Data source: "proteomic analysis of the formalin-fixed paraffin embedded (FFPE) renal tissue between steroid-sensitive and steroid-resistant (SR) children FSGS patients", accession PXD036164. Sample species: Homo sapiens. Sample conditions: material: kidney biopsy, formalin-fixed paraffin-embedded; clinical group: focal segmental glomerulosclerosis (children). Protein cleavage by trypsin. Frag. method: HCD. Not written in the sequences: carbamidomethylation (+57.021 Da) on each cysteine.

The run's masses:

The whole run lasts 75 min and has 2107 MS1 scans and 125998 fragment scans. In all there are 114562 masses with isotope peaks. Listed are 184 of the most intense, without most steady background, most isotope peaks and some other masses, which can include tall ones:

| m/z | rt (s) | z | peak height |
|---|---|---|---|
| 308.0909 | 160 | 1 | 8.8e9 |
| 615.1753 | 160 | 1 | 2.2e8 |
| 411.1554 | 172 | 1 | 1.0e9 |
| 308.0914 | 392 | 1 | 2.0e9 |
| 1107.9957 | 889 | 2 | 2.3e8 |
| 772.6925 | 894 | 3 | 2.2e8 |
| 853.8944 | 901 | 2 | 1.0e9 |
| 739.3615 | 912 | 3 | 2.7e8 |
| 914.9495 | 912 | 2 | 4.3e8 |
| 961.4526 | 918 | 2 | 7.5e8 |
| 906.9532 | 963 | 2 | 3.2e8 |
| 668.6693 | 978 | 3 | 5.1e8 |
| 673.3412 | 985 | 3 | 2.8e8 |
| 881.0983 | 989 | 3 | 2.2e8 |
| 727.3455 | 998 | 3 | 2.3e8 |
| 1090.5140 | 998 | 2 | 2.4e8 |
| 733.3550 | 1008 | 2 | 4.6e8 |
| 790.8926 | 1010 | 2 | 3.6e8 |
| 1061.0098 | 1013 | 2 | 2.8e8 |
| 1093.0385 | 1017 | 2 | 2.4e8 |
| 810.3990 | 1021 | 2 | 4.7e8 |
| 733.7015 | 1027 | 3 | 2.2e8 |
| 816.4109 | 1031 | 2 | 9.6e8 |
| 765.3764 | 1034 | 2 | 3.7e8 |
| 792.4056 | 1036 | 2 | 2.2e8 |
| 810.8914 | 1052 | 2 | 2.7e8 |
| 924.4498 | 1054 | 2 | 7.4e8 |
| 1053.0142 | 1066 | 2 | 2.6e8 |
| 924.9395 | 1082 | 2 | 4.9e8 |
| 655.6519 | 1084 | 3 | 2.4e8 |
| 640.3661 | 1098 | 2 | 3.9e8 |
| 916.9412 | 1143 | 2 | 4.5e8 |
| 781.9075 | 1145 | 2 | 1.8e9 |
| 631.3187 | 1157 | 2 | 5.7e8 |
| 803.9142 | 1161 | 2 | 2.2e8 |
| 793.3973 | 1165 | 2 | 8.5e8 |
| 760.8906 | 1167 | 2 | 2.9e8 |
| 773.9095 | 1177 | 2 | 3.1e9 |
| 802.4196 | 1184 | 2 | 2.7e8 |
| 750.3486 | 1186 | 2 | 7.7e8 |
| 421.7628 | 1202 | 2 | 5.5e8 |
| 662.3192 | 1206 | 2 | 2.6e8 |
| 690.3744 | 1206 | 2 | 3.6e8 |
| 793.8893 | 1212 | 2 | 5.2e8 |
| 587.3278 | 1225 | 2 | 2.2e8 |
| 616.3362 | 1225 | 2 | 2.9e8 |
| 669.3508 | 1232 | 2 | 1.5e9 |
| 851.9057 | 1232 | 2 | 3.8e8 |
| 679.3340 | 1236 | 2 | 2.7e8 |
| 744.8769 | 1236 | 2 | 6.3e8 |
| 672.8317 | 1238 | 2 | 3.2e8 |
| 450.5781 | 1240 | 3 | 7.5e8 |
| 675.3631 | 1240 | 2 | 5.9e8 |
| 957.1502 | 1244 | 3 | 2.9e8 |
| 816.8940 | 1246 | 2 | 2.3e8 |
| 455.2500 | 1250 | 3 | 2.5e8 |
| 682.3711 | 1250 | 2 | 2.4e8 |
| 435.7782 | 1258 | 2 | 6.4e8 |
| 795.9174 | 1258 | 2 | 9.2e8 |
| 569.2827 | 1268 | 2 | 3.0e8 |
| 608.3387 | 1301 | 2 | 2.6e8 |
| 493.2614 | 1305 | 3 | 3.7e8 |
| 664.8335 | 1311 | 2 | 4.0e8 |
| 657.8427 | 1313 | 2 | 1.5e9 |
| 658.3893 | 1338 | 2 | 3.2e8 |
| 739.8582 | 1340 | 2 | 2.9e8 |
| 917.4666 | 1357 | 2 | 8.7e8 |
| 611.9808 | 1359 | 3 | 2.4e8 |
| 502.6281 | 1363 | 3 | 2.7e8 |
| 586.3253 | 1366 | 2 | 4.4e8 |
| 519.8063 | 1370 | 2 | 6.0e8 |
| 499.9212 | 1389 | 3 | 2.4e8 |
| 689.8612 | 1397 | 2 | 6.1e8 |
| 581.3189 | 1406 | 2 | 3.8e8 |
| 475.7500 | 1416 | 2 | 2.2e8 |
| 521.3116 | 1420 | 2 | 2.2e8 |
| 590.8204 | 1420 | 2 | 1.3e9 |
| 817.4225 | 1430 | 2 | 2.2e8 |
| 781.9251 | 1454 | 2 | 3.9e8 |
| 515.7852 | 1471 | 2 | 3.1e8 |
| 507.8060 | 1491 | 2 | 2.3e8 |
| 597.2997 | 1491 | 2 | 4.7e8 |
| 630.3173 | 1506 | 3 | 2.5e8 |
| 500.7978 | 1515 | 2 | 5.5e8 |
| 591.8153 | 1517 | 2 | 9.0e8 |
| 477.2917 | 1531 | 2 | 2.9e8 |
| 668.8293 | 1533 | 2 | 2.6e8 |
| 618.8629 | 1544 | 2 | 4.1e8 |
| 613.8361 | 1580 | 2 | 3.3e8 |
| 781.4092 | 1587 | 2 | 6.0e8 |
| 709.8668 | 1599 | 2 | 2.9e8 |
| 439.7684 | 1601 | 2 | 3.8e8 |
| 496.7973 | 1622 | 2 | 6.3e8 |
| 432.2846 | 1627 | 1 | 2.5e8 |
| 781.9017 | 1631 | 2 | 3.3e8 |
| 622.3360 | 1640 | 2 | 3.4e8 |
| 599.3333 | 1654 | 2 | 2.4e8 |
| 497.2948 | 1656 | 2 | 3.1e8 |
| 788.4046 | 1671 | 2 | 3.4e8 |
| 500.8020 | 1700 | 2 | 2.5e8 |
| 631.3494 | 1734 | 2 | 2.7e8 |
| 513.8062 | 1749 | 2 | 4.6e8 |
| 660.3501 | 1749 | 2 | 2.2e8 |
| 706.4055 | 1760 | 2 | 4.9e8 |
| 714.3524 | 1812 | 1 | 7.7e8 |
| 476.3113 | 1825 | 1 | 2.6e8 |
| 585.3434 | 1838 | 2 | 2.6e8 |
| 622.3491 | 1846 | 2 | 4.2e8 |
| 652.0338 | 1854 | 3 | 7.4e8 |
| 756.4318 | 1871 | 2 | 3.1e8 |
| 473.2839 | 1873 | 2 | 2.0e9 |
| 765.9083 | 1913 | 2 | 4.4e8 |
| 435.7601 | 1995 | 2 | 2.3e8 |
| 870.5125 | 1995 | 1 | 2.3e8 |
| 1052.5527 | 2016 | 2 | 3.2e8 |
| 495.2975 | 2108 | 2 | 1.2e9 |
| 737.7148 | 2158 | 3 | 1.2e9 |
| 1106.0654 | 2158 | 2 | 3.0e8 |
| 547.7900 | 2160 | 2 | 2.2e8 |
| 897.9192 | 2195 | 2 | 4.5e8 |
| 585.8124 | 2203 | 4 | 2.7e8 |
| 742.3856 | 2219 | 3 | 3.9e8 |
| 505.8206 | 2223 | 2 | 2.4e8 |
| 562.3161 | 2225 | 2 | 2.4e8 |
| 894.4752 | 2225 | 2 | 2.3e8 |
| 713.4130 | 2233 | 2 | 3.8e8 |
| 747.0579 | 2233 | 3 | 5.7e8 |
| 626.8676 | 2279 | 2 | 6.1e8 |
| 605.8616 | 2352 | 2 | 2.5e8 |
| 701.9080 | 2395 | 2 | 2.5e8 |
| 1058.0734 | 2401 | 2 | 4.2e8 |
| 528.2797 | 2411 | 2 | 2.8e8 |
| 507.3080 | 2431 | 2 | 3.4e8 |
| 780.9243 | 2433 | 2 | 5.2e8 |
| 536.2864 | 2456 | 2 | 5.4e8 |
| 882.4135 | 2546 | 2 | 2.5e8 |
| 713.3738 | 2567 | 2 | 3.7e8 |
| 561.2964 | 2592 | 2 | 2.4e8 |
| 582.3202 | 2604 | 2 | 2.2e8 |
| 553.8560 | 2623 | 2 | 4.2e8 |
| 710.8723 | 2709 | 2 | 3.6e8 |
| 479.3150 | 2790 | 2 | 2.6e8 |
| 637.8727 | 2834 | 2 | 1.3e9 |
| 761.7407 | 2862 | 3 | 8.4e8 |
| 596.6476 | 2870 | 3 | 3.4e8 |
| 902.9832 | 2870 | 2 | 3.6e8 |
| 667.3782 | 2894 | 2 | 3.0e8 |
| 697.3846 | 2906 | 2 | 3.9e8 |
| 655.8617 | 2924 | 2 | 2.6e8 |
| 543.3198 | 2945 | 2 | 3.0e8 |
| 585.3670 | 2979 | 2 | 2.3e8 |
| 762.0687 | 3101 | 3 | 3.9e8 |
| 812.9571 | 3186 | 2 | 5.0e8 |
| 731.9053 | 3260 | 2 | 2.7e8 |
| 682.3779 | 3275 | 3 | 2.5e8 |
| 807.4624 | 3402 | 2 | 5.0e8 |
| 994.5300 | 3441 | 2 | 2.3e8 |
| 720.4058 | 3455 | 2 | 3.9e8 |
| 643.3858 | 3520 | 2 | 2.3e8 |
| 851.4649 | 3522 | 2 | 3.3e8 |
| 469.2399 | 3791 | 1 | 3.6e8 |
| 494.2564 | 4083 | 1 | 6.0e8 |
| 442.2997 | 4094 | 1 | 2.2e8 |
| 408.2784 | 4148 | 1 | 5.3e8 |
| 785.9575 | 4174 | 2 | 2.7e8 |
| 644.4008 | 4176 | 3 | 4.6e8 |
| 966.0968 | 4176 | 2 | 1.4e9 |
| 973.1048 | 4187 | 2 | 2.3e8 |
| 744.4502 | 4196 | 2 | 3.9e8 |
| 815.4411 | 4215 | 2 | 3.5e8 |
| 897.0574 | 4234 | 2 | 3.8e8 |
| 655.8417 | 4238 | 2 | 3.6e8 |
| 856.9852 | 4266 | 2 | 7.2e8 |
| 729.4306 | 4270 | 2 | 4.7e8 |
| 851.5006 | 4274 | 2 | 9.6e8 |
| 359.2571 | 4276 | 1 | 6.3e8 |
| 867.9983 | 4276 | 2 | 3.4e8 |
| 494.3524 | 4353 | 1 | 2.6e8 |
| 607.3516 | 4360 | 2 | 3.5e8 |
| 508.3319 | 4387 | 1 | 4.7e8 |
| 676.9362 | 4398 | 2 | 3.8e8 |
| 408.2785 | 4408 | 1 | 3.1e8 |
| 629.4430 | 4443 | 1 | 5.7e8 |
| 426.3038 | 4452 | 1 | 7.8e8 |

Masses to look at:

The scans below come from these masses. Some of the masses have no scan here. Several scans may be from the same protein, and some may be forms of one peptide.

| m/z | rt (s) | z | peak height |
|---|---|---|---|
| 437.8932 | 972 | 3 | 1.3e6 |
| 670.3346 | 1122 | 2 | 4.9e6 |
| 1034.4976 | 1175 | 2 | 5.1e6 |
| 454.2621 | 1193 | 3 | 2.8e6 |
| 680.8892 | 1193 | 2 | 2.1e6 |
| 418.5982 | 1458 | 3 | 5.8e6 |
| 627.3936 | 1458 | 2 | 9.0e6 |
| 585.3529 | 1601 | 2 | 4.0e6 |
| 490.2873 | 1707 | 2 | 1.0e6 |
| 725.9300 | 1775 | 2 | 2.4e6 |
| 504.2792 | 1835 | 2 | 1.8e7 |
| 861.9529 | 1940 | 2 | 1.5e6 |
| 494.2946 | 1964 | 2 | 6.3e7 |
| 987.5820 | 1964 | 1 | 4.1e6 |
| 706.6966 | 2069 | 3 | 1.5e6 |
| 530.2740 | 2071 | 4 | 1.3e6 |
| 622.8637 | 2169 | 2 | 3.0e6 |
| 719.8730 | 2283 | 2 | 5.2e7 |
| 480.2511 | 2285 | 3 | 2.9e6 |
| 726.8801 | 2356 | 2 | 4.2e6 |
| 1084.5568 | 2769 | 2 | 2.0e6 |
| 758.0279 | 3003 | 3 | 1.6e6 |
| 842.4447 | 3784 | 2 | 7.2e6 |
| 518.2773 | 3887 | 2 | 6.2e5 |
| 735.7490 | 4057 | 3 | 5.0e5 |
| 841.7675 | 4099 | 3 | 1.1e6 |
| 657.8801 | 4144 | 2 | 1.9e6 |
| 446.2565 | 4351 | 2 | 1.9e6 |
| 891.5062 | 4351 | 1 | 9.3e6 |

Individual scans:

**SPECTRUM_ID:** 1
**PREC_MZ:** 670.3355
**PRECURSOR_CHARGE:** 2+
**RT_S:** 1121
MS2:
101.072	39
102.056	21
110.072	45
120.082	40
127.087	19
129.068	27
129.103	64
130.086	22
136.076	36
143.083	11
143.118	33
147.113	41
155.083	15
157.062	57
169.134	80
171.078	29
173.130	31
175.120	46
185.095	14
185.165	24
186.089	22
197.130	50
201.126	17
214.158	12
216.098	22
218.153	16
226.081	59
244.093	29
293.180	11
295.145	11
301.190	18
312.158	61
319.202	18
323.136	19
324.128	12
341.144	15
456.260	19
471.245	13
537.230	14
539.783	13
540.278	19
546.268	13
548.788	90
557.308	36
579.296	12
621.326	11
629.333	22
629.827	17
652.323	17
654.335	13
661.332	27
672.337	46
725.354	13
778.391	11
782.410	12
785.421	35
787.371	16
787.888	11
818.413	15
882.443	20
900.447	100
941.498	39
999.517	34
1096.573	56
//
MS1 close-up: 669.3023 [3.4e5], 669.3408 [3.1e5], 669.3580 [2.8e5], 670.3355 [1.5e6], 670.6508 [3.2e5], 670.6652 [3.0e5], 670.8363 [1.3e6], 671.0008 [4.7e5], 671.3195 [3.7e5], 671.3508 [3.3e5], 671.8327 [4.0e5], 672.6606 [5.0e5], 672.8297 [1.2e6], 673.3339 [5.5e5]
Rank 1: (fo)-QSPVDIDTHTAK
Match confidence: probable
Not ruled out: none found
Source protein: Carbonic anhydrase 2 (CA2, P00918)
Peak assignments: y1 147.11, y2 218.15, y3 319.20, y4 456.26, y5 557.31, y6 672.34, y7 785.42, y8 900.45, y9 999.52, y10 1096.57, y10++ 548.79, b1 157.06, b2 244.09, b3 341.14, y1-H2O 129.10, y1-NH3 130.09, y2-NH3 201.13, y3-H2O 301.19, y5-NH3 540.28, y8-H2O 882.44, y10-H2O++ 539.78, b2-H2O 226.08, b3-H2O 323.14, b5-H2O 537.23, a1 129.07, a2 216.10, precursor-H2O++ 661.33, PV-CO internal 169.13, SP internal 185.10, PV internal 197.13, PVD internal 312.16, imm. Q 101.07, imm. H 110.07

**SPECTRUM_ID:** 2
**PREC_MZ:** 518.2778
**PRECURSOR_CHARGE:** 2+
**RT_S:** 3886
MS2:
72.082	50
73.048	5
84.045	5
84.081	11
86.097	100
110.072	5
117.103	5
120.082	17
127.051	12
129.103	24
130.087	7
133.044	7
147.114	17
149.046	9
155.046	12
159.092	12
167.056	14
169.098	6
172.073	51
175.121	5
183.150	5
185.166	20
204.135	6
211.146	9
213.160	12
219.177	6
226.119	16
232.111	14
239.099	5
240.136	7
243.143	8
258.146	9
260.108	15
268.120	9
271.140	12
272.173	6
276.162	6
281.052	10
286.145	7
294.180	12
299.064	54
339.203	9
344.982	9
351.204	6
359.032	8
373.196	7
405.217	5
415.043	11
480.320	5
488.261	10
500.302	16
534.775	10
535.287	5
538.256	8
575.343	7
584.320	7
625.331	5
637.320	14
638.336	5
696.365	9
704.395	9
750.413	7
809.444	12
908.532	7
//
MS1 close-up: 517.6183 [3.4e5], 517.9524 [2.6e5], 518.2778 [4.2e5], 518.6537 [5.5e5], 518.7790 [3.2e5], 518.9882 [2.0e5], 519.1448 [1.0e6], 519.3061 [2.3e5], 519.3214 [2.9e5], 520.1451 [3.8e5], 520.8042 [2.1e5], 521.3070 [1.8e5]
Rank 1: (fo)-LGSLVDEFK
Match confidence: favoured
Not ruled out: none found
Source protein: X-ray repair cross-complementing protein 6 (XRCC6, P12956), if the peptide is right
Peak assignments: y1 147.11, y2 294.18, y4 538.26, y5 637.32, y6 750.41, b3 286.15, y1-H2O 129.10, y1-NH3 130.09, y3-H2O 405.22, a3 258.15, imm. V 72.08, imm. E-H2O 84.05, imm. K-NH3 84.08, imm. L/I 86.10, imm. F 120.08

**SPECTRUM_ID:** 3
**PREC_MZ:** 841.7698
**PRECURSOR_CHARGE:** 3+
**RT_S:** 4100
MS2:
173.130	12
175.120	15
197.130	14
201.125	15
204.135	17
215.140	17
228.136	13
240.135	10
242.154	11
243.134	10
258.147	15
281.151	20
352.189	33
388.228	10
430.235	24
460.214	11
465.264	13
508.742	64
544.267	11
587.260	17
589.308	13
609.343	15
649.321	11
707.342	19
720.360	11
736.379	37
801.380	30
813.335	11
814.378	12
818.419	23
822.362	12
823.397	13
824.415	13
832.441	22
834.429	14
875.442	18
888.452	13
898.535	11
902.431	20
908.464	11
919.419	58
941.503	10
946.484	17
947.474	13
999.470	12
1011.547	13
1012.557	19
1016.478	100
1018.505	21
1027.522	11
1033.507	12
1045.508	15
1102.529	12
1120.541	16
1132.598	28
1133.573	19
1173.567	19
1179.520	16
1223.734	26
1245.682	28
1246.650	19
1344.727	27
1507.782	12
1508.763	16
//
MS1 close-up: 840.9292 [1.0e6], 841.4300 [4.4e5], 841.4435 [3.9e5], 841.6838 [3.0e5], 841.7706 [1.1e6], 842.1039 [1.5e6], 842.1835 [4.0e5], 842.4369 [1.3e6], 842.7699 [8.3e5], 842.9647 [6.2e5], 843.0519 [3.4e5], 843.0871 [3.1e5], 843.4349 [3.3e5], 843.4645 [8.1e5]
Rank 1: LGSLVDEFK(me)ELVYPPDYNPEGK
Match confidence: uncertain
Not ruled out: LGSLVDE(me)FKELVYPPDYNPEGK [outside chance]; LGSLVDEFKE(me)LVYPPDYNPEGK [outside chance]; LGSLVD(me)EFKELVYPPDYNPEGK [outside chance]
Localization is not certain.
Source protein: X-ray repair cross-complementing protein 6 (XRCC6, P12956)
Peak assignments for the leading candidate: y2 204.14, y4 430.24, y5 544.27, y6 707.34, y7 822.36, y8 919.42, y8++ 460.21, y9 1016.48, y9++ 508.74, y10 1179.52, y19++ 1133.57, b3 258.15, b10 1132.60, b11 1245.68, b12 1344.73, b13 1507.78, y14-NH3++ 823.40, y17-H2O++ 1018.51, b3-H2O 240.14, SL-CO internal 173.13, SL internal 201.13, EL-CO internal 215.14, EL internal 243.13

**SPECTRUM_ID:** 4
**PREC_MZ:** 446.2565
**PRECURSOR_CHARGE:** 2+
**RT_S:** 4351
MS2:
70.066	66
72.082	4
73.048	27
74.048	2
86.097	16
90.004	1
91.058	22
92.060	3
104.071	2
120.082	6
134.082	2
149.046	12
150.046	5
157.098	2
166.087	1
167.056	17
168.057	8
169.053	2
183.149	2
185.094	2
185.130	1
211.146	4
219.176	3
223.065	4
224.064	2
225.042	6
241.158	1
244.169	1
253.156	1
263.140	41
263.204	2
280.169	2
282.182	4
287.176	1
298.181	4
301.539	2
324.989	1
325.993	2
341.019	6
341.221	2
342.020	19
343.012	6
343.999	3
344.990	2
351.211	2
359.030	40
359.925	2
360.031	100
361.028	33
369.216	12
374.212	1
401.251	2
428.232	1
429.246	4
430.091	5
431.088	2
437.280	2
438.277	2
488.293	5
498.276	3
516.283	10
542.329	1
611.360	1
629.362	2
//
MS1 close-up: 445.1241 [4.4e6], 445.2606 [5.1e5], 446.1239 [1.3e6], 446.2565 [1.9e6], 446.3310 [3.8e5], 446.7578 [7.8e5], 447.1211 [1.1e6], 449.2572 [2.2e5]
Rank 1: SPLAFIPF
Match confidence: secure
Not ruled out: none found
Source protein: Cytochrome P450 4F2 (CYP4F2, P78329) (or a close relative)
Peak assignments: y1 166.09, y2 263.14, b2 185.09, b3 298.18, b4 369.22, b5 516.28, b6 629.36, b3-H2O 280.17, b5-H2O 498.28, b6-H2O 611.36, a2 157.10, a4 341.22, a5 488.29, PLA internal 282.18, imm. P 70.07, imm. L/I 86.10, imm. F 120.08

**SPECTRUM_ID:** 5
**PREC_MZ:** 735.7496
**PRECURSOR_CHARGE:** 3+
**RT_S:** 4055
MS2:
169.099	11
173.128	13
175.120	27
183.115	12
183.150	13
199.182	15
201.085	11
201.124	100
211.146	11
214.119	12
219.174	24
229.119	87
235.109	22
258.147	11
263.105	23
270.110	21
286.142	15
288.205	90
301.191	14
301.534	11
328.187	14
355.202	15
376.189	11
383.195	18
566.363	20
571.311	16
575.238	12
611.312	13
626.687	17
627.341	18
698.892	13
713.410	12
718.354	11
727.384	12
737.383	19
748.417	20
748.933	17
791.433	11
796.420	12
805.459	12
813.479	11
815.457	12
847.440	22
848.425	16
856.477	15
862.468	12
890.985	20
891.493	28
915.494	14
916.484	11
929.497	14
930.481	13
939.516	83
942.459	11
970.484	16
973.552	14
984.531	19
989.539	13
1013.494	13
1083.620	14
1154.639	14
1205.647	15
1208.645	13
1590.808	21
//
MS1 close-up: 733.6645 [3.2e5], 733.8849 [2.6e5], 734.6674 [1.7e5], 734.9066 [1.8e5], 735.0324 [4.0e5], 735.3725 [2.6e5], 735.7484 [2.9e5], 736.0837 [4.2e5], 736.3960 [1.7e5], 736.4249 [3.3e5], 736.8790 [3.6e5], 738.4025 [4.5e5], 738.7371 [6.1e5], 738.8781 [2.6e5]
Rank 1: unknown

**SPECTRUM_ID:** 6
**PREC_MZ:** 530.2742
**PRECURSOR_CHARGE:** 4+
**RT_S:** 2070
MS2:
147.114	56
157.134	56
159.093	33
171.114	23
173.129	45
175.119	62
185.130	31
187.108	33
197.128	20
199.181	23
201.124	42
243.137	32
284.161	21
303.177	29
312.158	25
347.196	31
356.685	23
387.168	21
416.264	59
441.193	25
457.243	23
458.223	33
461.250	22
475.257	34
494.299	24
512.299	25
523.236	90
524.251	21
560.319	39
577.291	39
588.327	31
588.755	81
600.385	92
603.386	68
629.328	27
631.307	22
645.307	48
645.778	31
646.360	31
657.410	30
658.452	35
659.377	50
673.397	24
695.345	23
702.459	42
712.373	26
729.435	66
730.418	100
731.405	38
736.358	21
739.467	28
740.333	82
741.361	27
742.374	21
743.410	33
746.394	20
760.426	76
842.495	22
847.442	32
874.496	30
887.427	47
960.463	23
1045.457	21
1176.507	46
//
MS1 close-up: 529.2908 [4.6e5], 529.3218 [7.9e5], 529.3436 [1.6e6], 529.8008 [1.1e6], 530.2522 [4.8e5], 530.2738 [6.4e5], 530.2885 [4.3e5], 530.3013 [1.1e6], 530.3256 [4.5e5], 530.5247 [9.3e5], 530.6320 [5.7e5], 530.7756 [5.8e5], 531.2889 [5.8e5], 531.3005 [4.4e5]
Rank 1: no peptide assigned

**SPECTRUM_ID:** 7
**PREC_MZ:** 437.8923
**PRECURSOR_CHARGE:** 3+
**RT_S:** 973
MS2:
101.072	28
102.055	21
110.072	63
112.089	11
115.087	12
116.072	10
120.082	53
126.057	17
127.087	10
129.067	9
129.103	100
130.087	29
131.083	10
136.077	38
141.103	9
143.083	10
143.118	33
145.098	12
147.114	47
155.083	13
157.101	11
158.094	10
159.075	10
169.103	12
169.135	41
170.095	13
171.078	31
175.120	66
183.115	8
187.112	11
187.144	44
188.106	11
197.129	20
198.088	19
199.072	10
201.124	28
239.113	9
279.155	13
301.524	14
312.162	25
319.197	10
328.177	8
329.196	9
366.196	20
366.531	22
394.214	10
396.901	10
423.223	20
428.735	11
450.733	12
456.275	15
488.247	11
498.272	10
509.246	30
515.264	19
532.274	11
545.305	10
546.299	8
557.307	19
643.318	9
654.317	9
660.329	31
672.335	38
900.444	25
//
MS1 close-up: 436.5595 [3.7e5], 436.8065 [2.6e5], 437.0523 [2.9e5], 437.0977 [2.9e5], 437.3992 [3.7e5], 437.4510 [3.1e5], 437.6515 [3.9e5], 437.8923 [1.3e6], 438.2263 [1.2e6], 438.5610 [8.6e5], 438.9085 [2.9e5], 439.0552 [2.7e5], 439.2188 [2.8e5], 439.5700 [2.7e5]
Against scan 1, this peptide measures about 28.00 Da lighter. The peaks in common include scan 1's y1, y3, y5, y6 and y8.
Rank 1: QSPVDIDTHTAK
Match confidence: probable
Not ruled out: none found
Source protein: Carbonic anhydrase 2 (CA2, P00918)
Peak assignments: y1 147.11, y3 319.20, y5 557.31, y5++ 279.16, y6 672.34, y8 900.44, y8++ 450.73, y10+++ 366.20, y1-H2O 129.10, y1-NH3 130.09, y2-NH3 201.12, y6-H2O 654.32, b2-H2O 198.09, b2-NH3 199.07, b4-H2O 394.21, a1 101.07, a2 188.11, imm. H 110.07, y10+++ 13C 366.53

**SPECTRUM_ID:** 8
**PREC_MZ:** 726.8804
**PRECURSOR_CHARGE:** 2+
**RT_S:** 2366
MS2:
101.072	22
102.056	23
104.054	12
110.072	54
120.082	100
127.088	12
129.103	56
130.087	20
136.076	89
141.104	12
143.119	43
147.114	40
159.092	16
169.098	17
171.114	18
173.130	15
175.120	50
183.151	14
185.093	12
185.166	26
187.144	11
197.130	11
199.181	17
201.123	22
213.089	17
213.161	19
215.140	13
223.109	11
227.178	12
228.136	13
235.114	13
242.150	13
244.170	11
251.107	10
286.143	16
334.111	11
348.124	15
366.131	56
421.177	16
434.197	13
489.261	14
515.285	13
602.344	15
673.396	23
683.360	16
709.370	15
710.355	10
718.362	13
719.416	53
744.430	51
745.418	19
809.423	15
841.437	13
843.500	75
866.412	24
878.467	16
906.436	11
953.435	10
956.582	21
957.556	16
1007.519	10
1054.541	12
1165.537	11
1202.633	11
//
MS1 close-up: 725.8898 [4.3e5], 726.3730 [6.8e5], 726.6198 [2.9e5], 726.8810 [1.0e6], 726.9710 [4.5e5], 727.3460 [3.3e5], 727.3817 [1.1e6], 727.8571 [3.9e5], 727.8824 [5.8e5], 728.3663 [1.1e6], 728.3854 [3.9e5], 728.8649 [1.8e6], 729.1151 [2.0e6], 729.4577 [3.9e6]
Rank 1: YSDMIVAAIQAE(me)K
Match confidence: probable
Not ruled out: none found
Source protein: Histone H1.0 (H1-0, P07305)
Peak assignments: y1 147.11, y4 489.26, y5 602.34, y6 673.40, y7 744.43, y8 843.50, y9 956.58, y11 1202.63, b2 251.11, b3 366.13, y1-H2O 129.10, y1-NH3 130.09, b3-H2O 348.12, a2 223.11, precursor-NH3++ 718.36, VAA internal 242.15, SDM internal 334.11, imm. Q 101.07, imm. M 104.05, imm. Y 136.08

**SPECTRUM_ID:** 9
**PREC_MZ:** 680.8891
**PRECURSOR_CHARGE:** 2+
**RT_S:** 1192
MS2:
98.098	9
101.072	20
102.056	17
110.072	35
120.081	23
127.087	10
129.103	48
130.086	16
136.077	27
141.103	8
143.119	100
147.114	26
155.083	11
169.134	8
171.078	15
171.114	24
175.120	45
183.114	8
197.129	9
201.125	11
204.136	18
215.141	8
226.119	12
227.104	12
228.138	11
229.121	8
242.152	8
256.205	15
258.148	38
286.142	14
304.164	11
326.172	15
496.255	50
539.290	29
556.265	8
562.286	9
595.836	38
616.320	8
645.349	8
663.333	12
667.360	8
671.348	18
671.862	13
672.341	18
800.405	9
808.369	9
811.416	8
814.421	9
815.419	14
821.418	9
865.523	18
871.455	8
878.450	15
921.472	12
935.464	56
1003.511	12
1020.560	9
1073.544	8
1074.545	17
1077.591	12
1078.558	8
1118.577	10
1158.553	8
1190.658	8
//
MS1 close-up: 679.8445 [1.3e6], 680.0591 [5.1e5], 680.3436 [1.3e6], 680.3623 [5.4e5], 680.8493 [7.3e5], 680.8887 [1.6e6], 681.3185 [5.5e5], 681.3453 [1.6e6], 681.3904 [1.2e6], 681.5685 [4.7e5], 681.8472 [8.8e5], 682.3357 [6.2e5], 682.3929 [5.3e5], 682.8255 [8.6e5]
Rank 1: AVLK(me)GGPLDGTYR
Match confidence: probable
Not ruled out: none found
Source protein: Carbonic anhydrase 2 (CA2, P00918)
Peak assignments: y1 175.12, y4 496.26, y7 821.42, y8 878.45, y9 935.46, y10 1077.59, y10++ 539.29, y11 1190.66, y11++ 595.84, b2 171.11, b9 865.52, a2 143.12, a3 256.21, LDG internal 286.14, PLD internal 326.17, imm. Y 136.08

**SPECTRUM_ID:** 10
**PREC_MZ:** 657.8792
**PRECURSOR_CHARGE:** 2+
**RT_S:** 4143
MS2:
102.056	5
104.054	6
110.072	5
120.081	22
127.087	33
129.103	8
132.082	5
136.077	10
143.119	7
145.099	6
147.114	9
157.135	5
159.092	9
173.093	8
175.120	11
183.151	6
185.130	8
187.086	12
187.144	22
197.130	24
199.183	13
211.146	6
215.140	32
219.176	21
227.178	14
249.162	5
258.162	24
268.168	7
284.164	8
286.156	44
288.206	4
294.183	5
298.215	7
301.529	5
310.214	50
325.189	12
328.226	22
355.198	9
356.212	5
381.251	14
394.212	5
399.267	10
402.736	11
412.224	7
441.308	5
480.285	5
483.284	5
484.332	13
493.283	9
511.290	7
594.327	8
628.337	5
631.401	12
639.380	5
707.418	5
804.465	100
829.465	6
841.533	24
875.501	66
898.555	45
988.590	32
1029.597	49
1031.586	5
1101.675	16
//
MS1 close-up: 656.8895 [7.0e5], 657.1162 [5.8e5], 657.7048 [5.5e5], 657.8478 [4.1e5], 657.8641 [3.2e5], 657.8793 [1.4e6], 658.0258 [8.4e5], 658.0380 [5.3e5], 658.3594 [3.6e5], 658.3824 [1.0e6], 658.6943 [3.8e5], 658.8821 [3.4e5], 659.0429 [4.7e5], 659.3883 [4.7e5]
Rank 1: VWMGPIFPVIR
Match confidence: secure
Not ruled out: none found
Source protein: a variant or close relative of Cytochrome P450 4F2 (CYP4F2, P78329)
Peak assignments: y1 175.12, y2 288.21, y4 484.33, y5 631.40, y7 841.53, y8 898.56, y9 1029.60, b2 286.16, a2 258.16, GPI internal 268.17, PVI internal 310.21, imm. M 104.05, imm. F 120.08, imm. W 159.09
Apparently also in the isolation window: LTLLAPLNSVFK [z=2] - y1 147.11, b2 215.14, y2 294.18, b3 328.23, b4 441.31, y4 480.29, y5 594.33, y6 707.42, y7 804.47, y8 875.50, y9 988.59, y10 1101.68

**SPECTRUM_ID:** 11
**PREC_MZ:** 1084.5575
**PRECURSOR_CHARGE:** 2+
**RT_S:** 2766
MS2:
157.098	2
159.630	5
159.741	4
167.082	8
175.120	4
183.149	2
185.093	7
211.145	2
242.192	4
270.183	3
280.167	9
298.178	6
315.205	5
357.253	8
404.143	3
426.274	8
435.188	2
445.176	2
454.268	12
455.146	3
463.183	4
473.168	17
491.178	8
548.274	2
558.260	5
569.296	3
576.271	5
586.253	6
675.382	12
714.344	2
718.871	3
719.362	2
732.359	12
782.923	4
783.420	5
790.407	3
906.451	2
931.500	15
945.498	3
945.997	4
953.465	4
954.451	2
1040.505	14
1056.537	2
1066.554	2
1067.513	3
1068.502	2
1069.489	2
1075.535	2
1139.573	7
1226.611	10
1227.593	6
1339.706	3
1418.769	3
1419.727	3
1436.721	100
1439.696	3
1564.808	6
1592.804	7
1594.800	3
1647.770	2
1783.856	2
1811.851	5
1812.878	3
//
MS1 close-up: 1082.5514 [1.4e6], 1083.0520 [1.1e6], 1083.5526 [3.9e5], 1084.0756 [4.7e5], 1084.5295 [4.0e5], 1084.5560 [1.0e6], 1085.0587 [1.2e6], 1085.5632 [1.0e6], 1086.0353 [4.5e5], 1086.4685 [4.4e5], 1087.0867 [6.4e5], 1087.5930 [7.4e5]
Rank 1: (fo)-YDPSLKPLSVSYDQATSLR
Match confidence: probable
Not ruled out: none found
Source protein: Carbonic anhydrase 2 (CA2, P00918)
Peak assignments: y1 175.12, y6 675.38, y7 790.41, y8 953.47, y9 1040.51, y10 1139.57, y11 1226.61, y12 1339.71, y13 1436.72, y13++ 718.87, y14 1564.81, y14++ 782.92, y17++ 931.50, b3 404.14, b4 491.18, b6 732.36, y13-NH3 1419.73, b4-H2O 473.17, b5-H2O 586.25, b6-H2O 714.34, a4 463.18, precursor-H2O++ 1075.54, PS-CO internal 157.10, PS-H2O internal 167.08, PL-CO internal 183.15, PS internal 185.09, PL internal 211.15, PSL-H2O internal 280.17, PSL internal 298.18, PSLK internal 426.27, y14++ 13C 783.42

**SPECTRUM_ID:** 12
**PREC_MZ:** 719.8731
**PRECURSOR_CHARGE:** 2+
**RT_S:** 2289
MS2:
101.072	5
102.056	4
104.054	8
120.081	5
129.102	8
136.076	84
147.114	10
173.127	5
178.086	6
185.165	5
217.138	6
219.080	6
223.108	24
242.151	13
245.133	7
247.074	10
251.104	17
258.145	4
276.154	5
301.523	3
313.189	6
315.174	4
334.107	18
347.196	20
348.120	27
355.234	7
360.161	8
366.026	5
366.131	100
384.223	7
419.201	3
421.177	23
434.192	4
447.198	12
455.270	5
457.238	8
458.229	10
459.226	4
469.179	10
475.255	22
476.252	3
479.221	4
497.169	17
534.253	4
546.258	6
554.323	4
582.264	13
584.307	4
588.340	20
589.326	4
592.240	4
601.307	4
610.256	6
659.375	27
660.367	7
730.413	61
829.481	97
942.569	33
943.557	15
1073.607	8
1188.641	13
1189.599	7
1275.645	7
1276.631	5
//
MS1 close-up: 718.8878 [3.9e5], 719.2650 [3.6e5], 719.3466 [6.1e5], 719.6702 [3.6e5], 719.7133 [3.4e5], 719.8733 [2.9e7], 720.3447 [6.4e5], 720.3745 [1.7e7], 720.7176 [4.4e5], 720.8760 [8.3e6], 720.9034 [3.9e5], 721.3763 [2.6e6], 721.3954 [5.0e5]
Against scan 8, this peptide measures about 14.01 Da lighter. Recurring here: scan 8's b2, b3 and y1. Shifted by that mass: that scan's y4 to 475.26, y5 to 588.34, y6 to 659.38, y7 to 730.41, y8 to 829.48.
Rank 1: YSDMIVAAIQAEK
Match confidence: secure
Not ruled out: none found
Source protein: Histone H1.0 (H1-0, P07305)
Peak assignments: y1 147.11, y2 276.15, y3 347.20, y4 475.26, y5 588.34, y6 659.38, y7 730.41, y8 829.48, y9 942.57, y10 1073.61, y11 1188.64, b2 251.10, b3 366.13, b4 497.17, b5 610.26, y1-H2O 129.10, y2-H2O 258.15, y4-H2O 457.24, y4-NH3 458.23, b3-H2O 348.12, b5-H2O 592.24, a2 223.11, a4 469.18, a5 582.26, MI-CO internal 217.14, DM-CO internal 219.08, IQ internal 242.15, MI internal 245.13, DM internal 247.07, AIQ internal 313.19, SDM internal 334.11, IVAA internal 355.23, DMI internal 360.16, AAIQ internal 384.22, imm. Q 101.07, imm. E 102.06, imm. M 104.05, imm. Y 136.08

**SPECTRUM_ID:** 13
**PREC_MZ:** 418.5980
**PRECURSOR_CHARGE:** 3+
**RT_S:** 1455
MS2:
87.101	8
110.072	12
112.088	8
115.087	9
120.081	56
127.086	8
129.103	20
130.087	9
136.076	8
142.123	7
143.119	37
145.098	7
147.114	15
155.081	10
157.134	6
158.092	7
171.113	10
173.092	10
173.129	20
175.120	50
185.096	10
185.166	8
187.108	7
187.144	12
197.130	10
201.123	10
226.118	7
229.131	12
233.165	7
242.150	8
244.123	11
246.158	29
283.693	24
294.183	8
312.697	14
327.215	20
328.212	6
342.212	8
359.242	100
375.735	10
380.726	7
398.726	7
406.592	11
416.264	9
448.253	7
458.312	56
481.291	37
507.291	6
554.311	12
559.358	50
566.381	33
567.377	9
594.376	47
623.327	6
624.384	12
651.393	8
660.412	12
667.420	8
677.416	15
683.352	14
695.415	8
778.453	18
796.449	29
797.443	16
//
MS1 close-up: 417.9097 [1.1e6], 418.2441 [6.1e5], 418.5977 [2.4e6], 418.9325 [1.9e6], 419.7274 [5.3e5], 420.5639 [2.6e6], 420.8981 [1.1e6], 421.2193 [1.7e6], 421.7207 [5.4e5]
Rank 1: GIRPGLTTVLAR
Match confidence: secure
Not ruled out: none found
Source protein: DnaJ homolog subfamily C member 11 (DNAJC11, Q9NVH1)
Peak assignments: y1 175.12, y2 246.16, y3 359.24, y4 458.31, y5 559.36, y6 660.41, b2 171.11, b3 327.22, b5 481.29, b6 594.38, b7 695.42, y1-NH3 158.09, y2-NH3 229.13, y3-NH3 342.21, b7-H2O 677.42, b8-H2O 778.45, a2 143.12, a6 566.38, PG-CO internal 127.09, PG internal 155.08, TV-CO internal 173.13, TV internal 201.12, imm. R-NH3 112.09

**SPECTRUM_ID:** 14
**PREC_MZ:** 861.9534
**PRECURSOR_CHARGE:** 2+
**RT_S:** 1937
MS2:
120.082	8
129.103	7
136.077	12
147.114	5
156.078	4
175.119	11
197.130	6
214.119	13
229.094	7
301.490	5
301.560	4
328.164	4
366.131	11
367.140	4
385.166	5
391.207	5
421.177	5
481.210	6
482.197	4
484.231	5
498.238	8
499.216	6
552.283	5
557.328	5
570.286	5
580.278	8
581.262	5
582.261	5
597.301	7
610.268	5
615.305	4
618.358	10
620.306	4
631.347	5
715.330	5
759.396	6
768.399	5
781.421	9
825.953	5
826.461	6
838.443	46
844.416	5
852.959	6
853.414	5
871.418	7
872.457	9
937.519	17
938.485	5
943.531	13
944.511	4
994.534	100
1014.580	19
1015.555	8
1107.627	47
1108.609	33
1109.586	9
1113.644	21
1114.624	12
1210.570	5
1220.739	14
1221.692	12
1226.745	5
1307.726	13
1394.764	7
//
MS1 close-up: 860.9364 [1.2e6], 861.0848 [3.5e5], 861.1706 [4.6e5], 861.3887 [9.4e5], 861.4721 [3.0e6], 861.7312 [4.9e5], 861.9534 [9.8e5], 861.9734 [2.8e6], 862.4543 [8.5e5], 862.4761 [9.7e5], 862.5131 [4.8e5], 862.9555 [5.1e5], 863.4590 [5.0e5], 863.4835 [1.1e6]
Relative to scan 8, this peptide measures about 270.15 Da heavier. The peaks in common include scan 8's b3. Moved by the same mass: scan 8's y4 to 759.40 (y6 here), y6 to 943.53 (y8 here), y7 to 1014.58 (y9 here), y8 to 1113.64 (y10 here), y9 to 1226.75 (y11 here).
Rank 1: YSDMIVAAIQAEK(me)NR
Match confidence: favoured
Not ruled out: YSDMIVAAIQAE(me)KNR [outside chance]
Localization is not certain.
Source protein: Histone H1.0 (H1-0, P07305)
Peak assignments for the leading candidate: y1 175.12, y5 631.35, y6 759.40, y8 943.53, y9 1014.58, y10 1113.64, y10++ 557.33, y11 1226.75, b3 366.13, imm. Y 136.08

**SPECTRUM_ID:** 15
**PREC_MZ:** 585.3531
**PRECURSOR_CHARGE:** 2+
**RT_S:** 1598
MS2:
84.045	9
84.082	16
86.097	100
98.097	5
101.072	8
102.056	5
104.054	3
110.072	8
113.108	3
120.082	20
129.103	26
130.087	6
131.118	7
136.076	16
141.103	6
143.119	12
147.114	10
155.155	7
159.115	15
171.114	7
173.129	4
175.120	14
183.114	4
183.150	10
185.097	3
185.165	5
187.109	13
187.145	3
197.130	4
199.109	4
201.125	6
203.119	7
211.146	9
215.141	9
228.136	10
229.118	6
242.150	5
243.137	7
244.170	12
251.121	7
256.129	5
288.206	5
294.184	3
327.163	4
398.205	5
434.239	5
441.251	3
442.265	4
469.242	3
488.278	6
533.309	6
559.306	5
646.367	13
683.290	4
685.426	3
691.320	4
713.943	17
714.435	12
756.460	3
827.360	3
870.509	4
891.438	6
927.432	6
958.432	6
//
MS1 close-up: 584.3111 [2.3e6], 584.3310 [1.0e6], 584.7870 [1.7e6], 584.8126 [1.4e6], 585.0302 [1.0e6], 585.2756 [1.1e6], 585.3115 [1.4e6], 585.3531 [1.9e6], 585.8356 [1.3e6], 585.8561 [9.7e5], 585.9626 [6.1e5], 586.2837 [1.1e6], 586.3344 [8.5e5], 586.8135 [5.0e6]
Rank 1: SVINASAAIVPK
Match confidence: secure
Not ruled out: none found
Source protein: a variant or close relative of Cytochrome P450 4F2 (CYP4F2, P78329)
Peak assignments: y1 147.11, y2 244.17, y7 685.43, y8 756.46, y9 870.51, b2 187.11, y1-H2O 129.10, y1-NH3 130.09, a2 159.12, imm. K-NH3 84.08, imm. L/I 86.10

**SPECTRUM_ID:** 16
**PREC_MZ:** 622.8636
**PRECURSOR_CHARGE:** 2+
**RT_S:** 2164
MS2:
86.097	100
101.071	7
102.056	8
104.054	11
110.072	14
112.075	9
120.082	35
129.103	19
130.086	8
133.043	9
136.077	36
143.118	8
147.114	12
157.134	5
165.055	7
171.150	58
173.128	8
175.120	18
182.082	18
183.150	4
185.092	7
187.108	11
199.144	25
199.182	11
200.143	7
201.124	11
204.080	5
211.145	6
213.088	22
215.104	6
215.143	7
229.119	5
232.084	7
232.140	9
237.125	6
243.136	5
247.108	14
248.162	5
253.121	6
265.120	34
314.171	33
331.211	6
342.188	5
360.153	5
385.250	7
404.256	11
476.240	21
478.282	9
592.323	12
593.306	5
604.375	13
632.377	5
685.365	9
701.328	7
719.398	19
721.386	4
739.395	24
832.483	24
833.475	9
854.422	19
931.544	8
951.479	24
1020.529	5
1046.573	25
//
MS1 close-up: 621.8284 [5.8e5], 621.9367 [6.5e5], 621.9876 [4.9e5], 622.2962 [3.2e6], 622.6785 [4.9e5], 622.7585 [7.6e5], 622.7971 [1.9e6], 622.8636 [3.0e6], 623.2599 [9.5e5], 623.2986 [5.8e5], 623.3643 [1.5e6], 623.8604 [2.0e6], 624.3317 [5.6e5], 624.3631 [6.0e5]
Rank 1: VVDVLDSIK(fo)TK
Match confidence: probable
Not ruled out: none found
Source protein: Carbonic anhydrase 2 (CA2, P00918)
Peak assignments: y1 147.11, y2 248.16, y3 404.26, y5 604.38, y6 719.40, y7 832.48, y8 931.54, y9 1046.57, b2 199.14, b3 314.17, y1-H2O 129.10, y1-NH3 130.09, a2 171.15, imm. L/I 86.10

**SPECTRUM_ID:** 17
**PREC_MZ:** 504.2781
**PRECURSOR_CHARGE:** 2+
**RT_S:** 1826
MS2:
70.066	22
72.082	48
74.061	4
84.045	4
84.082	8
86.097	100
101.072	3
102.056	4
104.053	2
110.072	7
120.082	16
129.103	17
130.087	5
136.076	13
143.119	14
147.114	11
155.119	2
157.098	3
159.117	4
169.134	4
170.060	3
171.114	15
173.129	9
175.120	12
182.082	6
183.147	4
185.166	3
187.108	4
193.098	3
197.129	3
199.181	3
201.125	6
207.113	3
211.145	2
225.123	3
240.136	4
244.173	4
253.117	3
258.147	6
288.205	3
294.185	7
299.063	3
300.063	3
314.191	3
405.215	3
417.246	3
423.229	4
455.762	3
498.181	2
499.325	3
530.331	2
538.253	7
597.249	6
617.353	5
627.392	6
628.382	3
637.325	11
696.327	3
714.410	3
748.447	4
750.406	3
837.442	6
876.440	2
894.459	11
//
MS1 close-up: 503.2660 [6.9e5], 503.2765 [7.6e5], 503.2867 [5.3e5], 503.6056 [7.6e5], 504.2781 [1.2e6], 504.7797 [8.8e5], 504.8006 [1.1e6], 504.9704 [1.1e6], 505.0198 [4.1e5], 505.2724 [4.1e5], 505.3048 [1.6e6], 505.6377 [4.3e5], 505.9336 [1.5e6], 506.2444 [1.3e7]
Rank 1: LGSLVDEFK
Match confidence: secure
Not ruled out: none found
Source protein: X-ray repair cross-complementing protein 6 (XRCC6, P12956)
Peak assignments: y1 147.11, y2 294.19, y3 423.23, y4 538.25, y5 637.33, y6 750.41, y7 837.44, y8 894.46, b2 171.11, b3 258.15, y1-H2O 129.10, y1-NH3 130.09, y3-H2O 405.22, y8-H2O 876.44, b3-H2O 240.14, a2 143.12, SL-CO internal 173.13, SL internal 201.13, imm. V 72.08, imm. E-H2O 84.05, imm. K-NH3 84.08, imm. L/I 86.10, imm. E 102.06, imm. F 120.08

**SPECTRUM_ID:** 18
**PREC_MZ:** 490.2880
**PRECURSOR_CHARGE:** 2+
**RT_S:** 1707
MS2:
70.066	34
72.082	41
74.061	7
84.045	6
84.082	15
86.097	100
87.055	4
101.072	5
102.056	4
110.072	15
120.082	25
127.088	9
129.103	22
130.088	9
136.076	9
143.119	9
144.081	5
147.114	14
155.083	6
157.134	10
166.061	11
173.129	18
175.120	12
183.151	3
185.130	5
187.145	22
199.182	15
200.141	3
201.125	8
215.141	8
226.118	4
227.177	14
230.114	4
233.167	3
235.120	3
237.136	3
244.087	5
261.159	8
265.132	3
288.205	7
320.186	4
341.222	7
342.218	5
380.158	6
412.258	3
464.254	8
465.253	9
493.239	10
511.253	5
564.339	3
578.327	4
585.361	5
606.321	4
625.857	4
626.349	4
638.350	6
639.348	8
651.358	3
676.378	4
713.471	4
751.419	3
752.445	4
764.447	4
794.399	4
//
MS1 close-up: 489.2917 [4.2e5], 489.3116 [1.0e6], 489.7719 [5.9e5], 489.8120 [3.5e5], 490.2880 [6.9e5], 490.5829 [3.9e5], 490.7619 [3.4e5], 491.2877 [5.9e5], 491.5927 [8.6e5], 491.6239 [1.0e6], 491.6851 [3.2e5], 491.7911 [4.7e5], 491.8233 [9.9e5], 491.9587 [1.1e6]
Rank 1: (fo)-HVDLLINK
Match confidence: favoured
Not ruled out: none found
Source protein: Sterol carrier protein 2 (SCP2, P22307), if the peptide is right
Peak assignments: y1 147.11, y2 261.16, b1 166.06, b2 265.13, b3 380.16, b4 493.24, b5 606.32, y1-H2O 129.10, y1-NH3 130.09, a2 237.14, LIN internal 341.22, imm. V 72.08, imm. K-NH3 84.08, imm. L/I 86.10, imm. N 87.06, imm. H 110.07

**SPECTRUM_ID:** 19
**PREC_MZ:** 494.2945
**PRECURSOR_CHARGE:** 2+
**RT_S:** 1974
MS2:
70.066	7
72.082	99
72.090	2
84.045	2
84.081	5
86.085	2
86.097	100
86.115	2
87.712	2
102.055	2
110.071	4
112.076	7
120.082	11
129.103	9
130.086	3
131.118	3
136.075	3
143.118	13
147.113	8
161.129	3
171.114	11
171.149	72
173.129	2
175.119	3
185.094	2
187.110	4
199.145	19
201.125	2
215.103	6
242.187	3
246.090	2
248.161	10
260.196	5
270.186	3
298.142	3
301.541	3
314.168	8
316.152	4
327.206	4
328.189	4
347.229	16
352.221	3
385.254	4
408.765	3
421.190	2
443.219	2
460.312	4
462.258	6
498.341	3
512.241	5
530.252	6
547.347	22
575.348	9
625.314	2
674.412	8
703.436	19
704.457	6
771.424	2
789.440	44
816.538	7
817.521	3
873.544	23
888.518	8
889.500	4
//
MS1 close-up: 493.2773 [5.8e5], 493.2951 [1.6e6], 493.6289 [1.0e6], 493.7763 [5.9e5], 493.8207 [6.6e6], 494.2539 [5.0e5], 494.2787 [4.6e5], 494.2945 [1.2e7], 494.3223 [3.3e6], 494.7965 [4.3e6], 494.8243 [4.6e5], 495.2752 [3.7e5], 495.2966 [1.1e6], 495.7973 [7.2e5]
Relative to scan 16, this peptide measures about 257.14 Da lighter. The peaks in common include scan 16's b2, b3 and y1. Moved by the same mass: scan 16's y5 to 347.23 (y3 here), y6 to 462.26 (y4 here), y7 to 575.35 (y5 here), y8 to 674.41 (y6 here), y9 to 789.44 (y7 here).
Rank 1: VVDVLDSIK
Match confidence: secure
Not ruled out: none found
Source protein: Carbonic anhydrase 2 (CA2, P00918)
Peak assignments: y1 147.11, y2 260.20, y3 347.23, y4 462.26, y5 575.35, y6 674.41, y7 789.44, y8 888.52, b2 199.15, b3 314.17, y1-H2O 129.10, y1-NH3 130.09, y2-H2O 242.19, y7-H2O 771.42, a2 171.15, SI-CO internal 173.13, VD-CO internal 187.11, SI internal 201.13, VD internal 215.10, LDS-H2O internal 298.14, LDS internal 316.15, DVL internal 328.19, imm. V 72.08, imm. K-NH3 84.08, imm. L/I 86.10

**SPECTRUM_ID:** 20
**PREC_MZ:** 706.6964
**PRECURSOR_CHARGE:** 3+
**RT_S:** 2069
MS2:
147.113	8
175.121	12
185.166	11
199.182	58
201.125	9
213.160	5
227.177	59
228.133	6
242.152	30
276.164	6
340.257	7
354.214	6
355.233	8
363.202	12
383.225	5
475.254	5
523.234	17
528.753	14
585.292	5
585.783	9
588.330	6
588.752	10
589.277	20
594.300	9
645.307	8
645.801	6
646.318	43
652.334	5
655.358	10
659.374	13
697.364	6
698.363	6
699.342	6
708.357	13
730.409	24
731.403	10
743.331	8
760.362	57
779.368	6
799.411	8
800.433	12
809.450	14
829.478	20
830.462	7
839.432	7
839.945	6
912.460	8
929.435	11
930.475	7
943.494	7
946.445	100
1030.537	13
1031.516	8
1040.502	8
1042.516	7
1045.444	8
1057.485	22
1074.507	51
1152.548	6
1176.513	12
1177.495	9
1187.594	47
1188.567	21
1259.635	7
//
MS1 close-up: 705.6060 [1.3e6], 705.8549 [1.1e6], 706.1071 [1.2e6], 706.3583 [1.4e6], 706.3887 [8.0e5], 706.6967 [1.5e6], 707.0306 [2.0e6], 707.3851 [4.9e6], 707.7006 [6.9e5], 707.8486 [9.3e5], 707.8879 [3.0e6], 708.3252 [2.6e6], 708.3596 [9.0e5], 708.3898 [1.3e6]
Rank 1: STDHPK(me)YSDMIVAAIQAEK
Match confidence: outside chance
Not ruled out: STD(me)HPKYSDMIVAAIQAEK [outside chance]; STDHPKYSD(me)MIVAAIQAEK [outside chance]
Localization is not certain.
Source protein: Histone H1.0 (H1-0, P07305), if the peptide is right
Peak assignments for the leading candidate: y1 147.11, y4 475.25, y5 588.33, y6 659.37, y7 730.41, y8 829.48, y15++ 839.43, b9 1045.44, b9++ 523.23, b10 1176.51, b10++ 588.75, b11++ 645.31

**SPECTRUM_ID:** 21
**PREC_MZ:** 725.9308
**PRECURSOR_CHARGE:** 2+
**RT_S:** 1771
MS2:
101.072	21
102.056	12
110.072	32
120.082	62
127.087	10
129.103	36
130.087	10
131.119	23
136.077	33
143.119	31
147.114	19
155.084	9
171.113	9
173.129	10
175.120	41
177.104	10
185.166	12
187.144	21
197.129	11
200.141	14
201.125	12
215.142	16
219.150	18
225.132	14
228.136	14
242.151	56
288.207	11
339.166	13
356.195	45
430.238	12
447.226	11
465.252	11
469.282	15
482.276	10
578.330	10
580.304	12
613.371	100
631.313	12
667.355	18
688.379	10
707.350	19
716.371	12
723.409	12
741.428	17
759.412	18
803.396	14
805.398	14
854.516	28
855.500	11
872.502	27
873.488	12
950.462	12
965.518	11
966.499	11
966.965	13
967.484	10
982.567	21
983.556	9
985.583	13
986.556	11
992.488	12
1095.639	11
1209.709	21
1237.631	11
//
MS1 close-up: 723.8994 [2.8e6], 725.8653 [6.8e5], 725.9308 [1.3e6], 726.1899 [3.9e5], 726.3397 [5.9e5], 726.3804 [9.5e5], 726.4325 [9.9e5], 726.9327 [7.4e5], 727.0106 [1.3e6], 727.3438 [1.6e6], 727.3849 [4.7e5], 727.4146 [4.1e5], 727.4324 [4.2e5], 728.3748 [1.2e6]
Rank 1: LQNLQLQPGNAK(me)L
Match confidence: favoured
Not ruled out: none found
Source protein: Sterol carrier protein 2 (SCP2, P22307), if the peptide is right
Peak assignments: y6 613.37, y7 741.43, y8 854.52, y9 982.57, y11 1209.71, b2 242.15, b3 356.20, b4 469.28, b3-NH3 339.17, b5-NH3 580.30, PGNAK(me) internal 482.28, imm. Q 101.07

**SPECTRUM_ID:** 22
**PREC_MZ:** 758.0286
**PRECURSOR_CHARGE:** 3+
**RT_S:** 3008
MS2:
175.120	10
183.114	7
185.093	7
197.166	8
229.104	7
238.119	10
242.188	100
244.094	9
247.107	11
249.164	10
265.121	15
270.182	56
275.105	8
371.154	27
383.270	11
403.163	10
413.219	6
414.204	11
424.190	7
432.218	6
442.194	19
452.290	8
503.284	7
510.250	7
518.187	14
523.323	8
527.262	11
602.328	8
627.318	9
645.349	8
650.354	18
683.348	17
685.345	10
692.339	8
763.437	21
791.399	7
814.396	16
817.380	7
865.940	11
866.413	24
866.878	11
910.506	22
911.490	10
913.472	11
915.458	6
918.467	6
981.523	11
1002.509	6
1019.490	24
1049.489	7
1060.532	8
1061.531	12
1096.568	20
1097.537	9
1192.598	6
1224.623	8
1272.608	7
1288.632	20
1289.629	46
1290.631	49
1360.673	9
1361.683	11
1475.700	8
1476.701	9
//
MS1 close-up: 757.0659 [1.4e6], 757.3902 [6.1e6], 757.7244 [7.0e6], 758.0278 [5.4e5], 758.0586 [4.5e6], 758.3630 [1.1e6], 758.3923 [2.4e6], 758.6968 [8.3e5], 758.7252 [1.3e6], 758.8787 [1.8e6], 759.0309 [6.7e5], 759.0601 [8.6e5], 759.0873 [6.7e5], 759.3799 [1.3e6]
Rank 1: STQ(deam)YM(ox)KEYQDAFLFNELK
Match confidence: favoured
Not ruled out: STQYM(ox)KEYQ(deam)DAFLFNELK [outside chance]
Source protein: RuvB-like 2 (RUVBL2, Q9Y230)
Peak assignments for the leading candidate: y4 503.28, y5 650.35, y6 763.44, y7 910.51, y9 1096.57, y10 1224.62, y2-H2O 242.19, y11-H2O++ 685.35

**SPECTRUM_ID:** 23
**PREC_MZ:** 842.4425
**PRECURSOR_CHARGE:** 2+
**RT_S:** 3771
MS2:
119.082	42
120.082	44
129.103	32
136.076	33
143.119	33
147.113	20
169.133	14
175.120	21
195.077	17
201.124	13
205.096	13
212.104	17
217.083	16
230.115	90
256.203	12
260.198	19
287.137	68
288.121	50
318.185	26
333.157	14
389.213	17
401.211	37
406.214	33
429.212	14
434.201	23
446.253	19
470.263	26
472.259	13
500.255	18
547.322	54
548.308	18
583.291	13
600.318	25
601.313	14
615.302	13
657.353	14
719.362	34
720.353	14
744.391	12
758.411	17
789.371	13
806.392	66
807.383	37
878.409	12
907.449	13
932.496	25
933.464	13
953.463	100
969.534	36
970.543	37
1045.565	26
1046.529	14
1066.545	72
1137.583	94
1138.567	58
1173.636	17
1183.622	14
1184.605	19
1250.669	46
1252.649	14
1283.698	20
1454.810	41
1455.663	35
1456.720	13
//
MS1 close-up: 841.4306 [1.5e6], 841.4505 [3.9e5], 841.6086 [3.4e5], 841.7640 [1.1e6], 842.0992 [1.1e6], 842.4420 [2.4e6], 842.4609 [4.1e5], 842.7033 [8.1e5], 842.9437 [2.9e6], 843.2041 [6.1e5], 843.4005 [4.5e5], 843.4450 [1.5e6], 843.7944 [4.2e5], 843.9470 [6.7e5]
Rank 1: TQGFLALFSGDTGEIK
Match confidence: secure
Not ruled out: none found
Source protein: RuvB-like 2 (RUVBL2, Q9Y230)
Peak assignments: y1 147.11, y2 260.20, y7 719.36, y8 806.39, y9 953.46, y10 1066.55, y11 1137.58, y12 1250.67, b2 230.12, b3 287.14, b4 434.20, y1-H2O 129.10, y8-NH3 789.37, b2-H2O 212.10, b6-H2O 600.32, GF internal 205.10, DT internal 217.08, TGE internal 288.12, GFL internal 318.19, QGF internal 333.16, imm. F 120.08

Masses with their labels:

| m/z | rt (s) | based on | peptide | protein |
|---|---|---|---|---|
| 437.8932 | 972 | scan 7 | QSPVDIDTHTAK | CA2 |
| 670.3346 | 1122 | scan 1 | (fo)-QSPVDIDTHTAK | CA2 |
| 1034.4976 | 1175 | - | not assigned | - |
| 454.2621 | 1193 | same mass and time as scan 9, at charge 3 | AVLK(me)GGPLDGTYR | CA2 |
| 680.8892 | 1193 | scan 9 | AVLK(me)GGPLDGTYR | CA2 |
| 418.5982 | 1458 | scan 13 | GIRPGLTTVLAR | DNAJC11 |
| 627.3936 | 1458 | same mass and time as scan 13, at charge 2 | GIRPGLTTVLAR | DNAJC11 |
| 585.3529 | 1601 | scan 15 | SVINASAAIVPK | a variant or close relative of CYP4F2 |
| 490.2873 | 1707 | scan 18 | (fo)-HVDLLINK (uncertain) | SCP2, if the peptide is right |
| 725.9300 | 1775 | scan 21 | LQNLQLQPGNAK(me)L (uncertain) | SCP2, if the peptide is right |
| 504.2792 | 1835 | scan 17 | LGSLVDEFK | XRCC6 |
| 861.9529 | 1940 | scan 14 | YSDMIVAAIQAEK(me)NR (site uncertain) | H1-0 |
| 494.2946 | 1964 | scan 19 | VVDVLDSIK | CA2 |
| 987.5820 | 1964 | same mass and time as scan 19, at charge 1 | VVDVLDSIK | CA2 |
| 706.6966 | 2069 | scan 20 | STDHPK(me)YSDMIVAAIQAEK (only a guess) | H1-0, if the peptide is right |
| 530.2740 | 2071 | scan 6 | not assigned | - |
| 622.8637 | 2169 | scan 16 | VVDVLDSIK(fo)TK | CA2 |
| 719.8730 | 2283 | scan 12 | YSDMIVAAIQAEK | H1-0 |
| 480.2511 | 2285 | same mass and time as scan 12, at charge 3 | YSDMIVAAIQAEK | H1-0 |
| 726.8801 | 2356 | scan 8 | YSDMIVAAIQAE(me)K | H1-0 |
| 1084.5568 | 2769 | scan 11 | (fo)-YDPSLKPLSVSYDQATSLR | CA2 |
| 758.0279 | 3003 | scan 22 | STQ(deam)YM(ox)KEYQDAFLFNELK (uncertain) | RUVBL2 |
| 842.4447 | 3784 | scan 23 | TQGFLALFSGDTGEIK | RUVBL2 |
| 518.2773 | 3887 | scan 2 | (fo)-LGSLVDEFK (uncertain) | XRCC6, if the peptide is right |
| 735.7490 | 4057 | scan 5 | not assigned | - |
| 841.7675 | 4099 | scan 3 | LGSLVDEFK(me)ELVYPPDYNPEGK (site uncertain) | XRCC6 |
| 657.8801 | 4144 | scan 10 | VWMGPIFPVIR | a variant or close relative of CYP4F2 |
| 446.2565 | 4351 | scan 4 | SPLAFIPF | CYP4F2 (or a close relative) |
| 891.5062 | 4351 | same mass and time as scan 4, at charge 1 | SPLAFIPF | CYP4F2 (or a close relative) |

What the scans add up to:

- Scans 1, 7, 9, 11, 16 and 19: 5 peptides of Carbonic anhydrase 2 (CA2, P00918). These scans cover residues 28-58, 77-89 and 159-169 of its 260 residues.
- Scans 3 and 17: 2 peptides of X-ray repair cross-complementing protein 6 (XRCC6, P12956). These scans cover residues 518-539 of its 609 residues. Scan 2 may belong here too.
- Scans 4, 10 and 15: 3 peptides of Cytochrome P450 4F2 (CYP4F2, P78329) or of its close relatives.
- Scans 8, 12 and 14: 2 peptides of Histone H1.0 (H1-0, P07305). These scans cover residues 28-42 of its 194 residues. Scan 20 may belong here too.
- Scans 22 and 23: 2 peptides of RuvB-like 2 (RUVBL2, Q9Y230). These scans cover residues 254-269 and 439-456 of its 463 residues.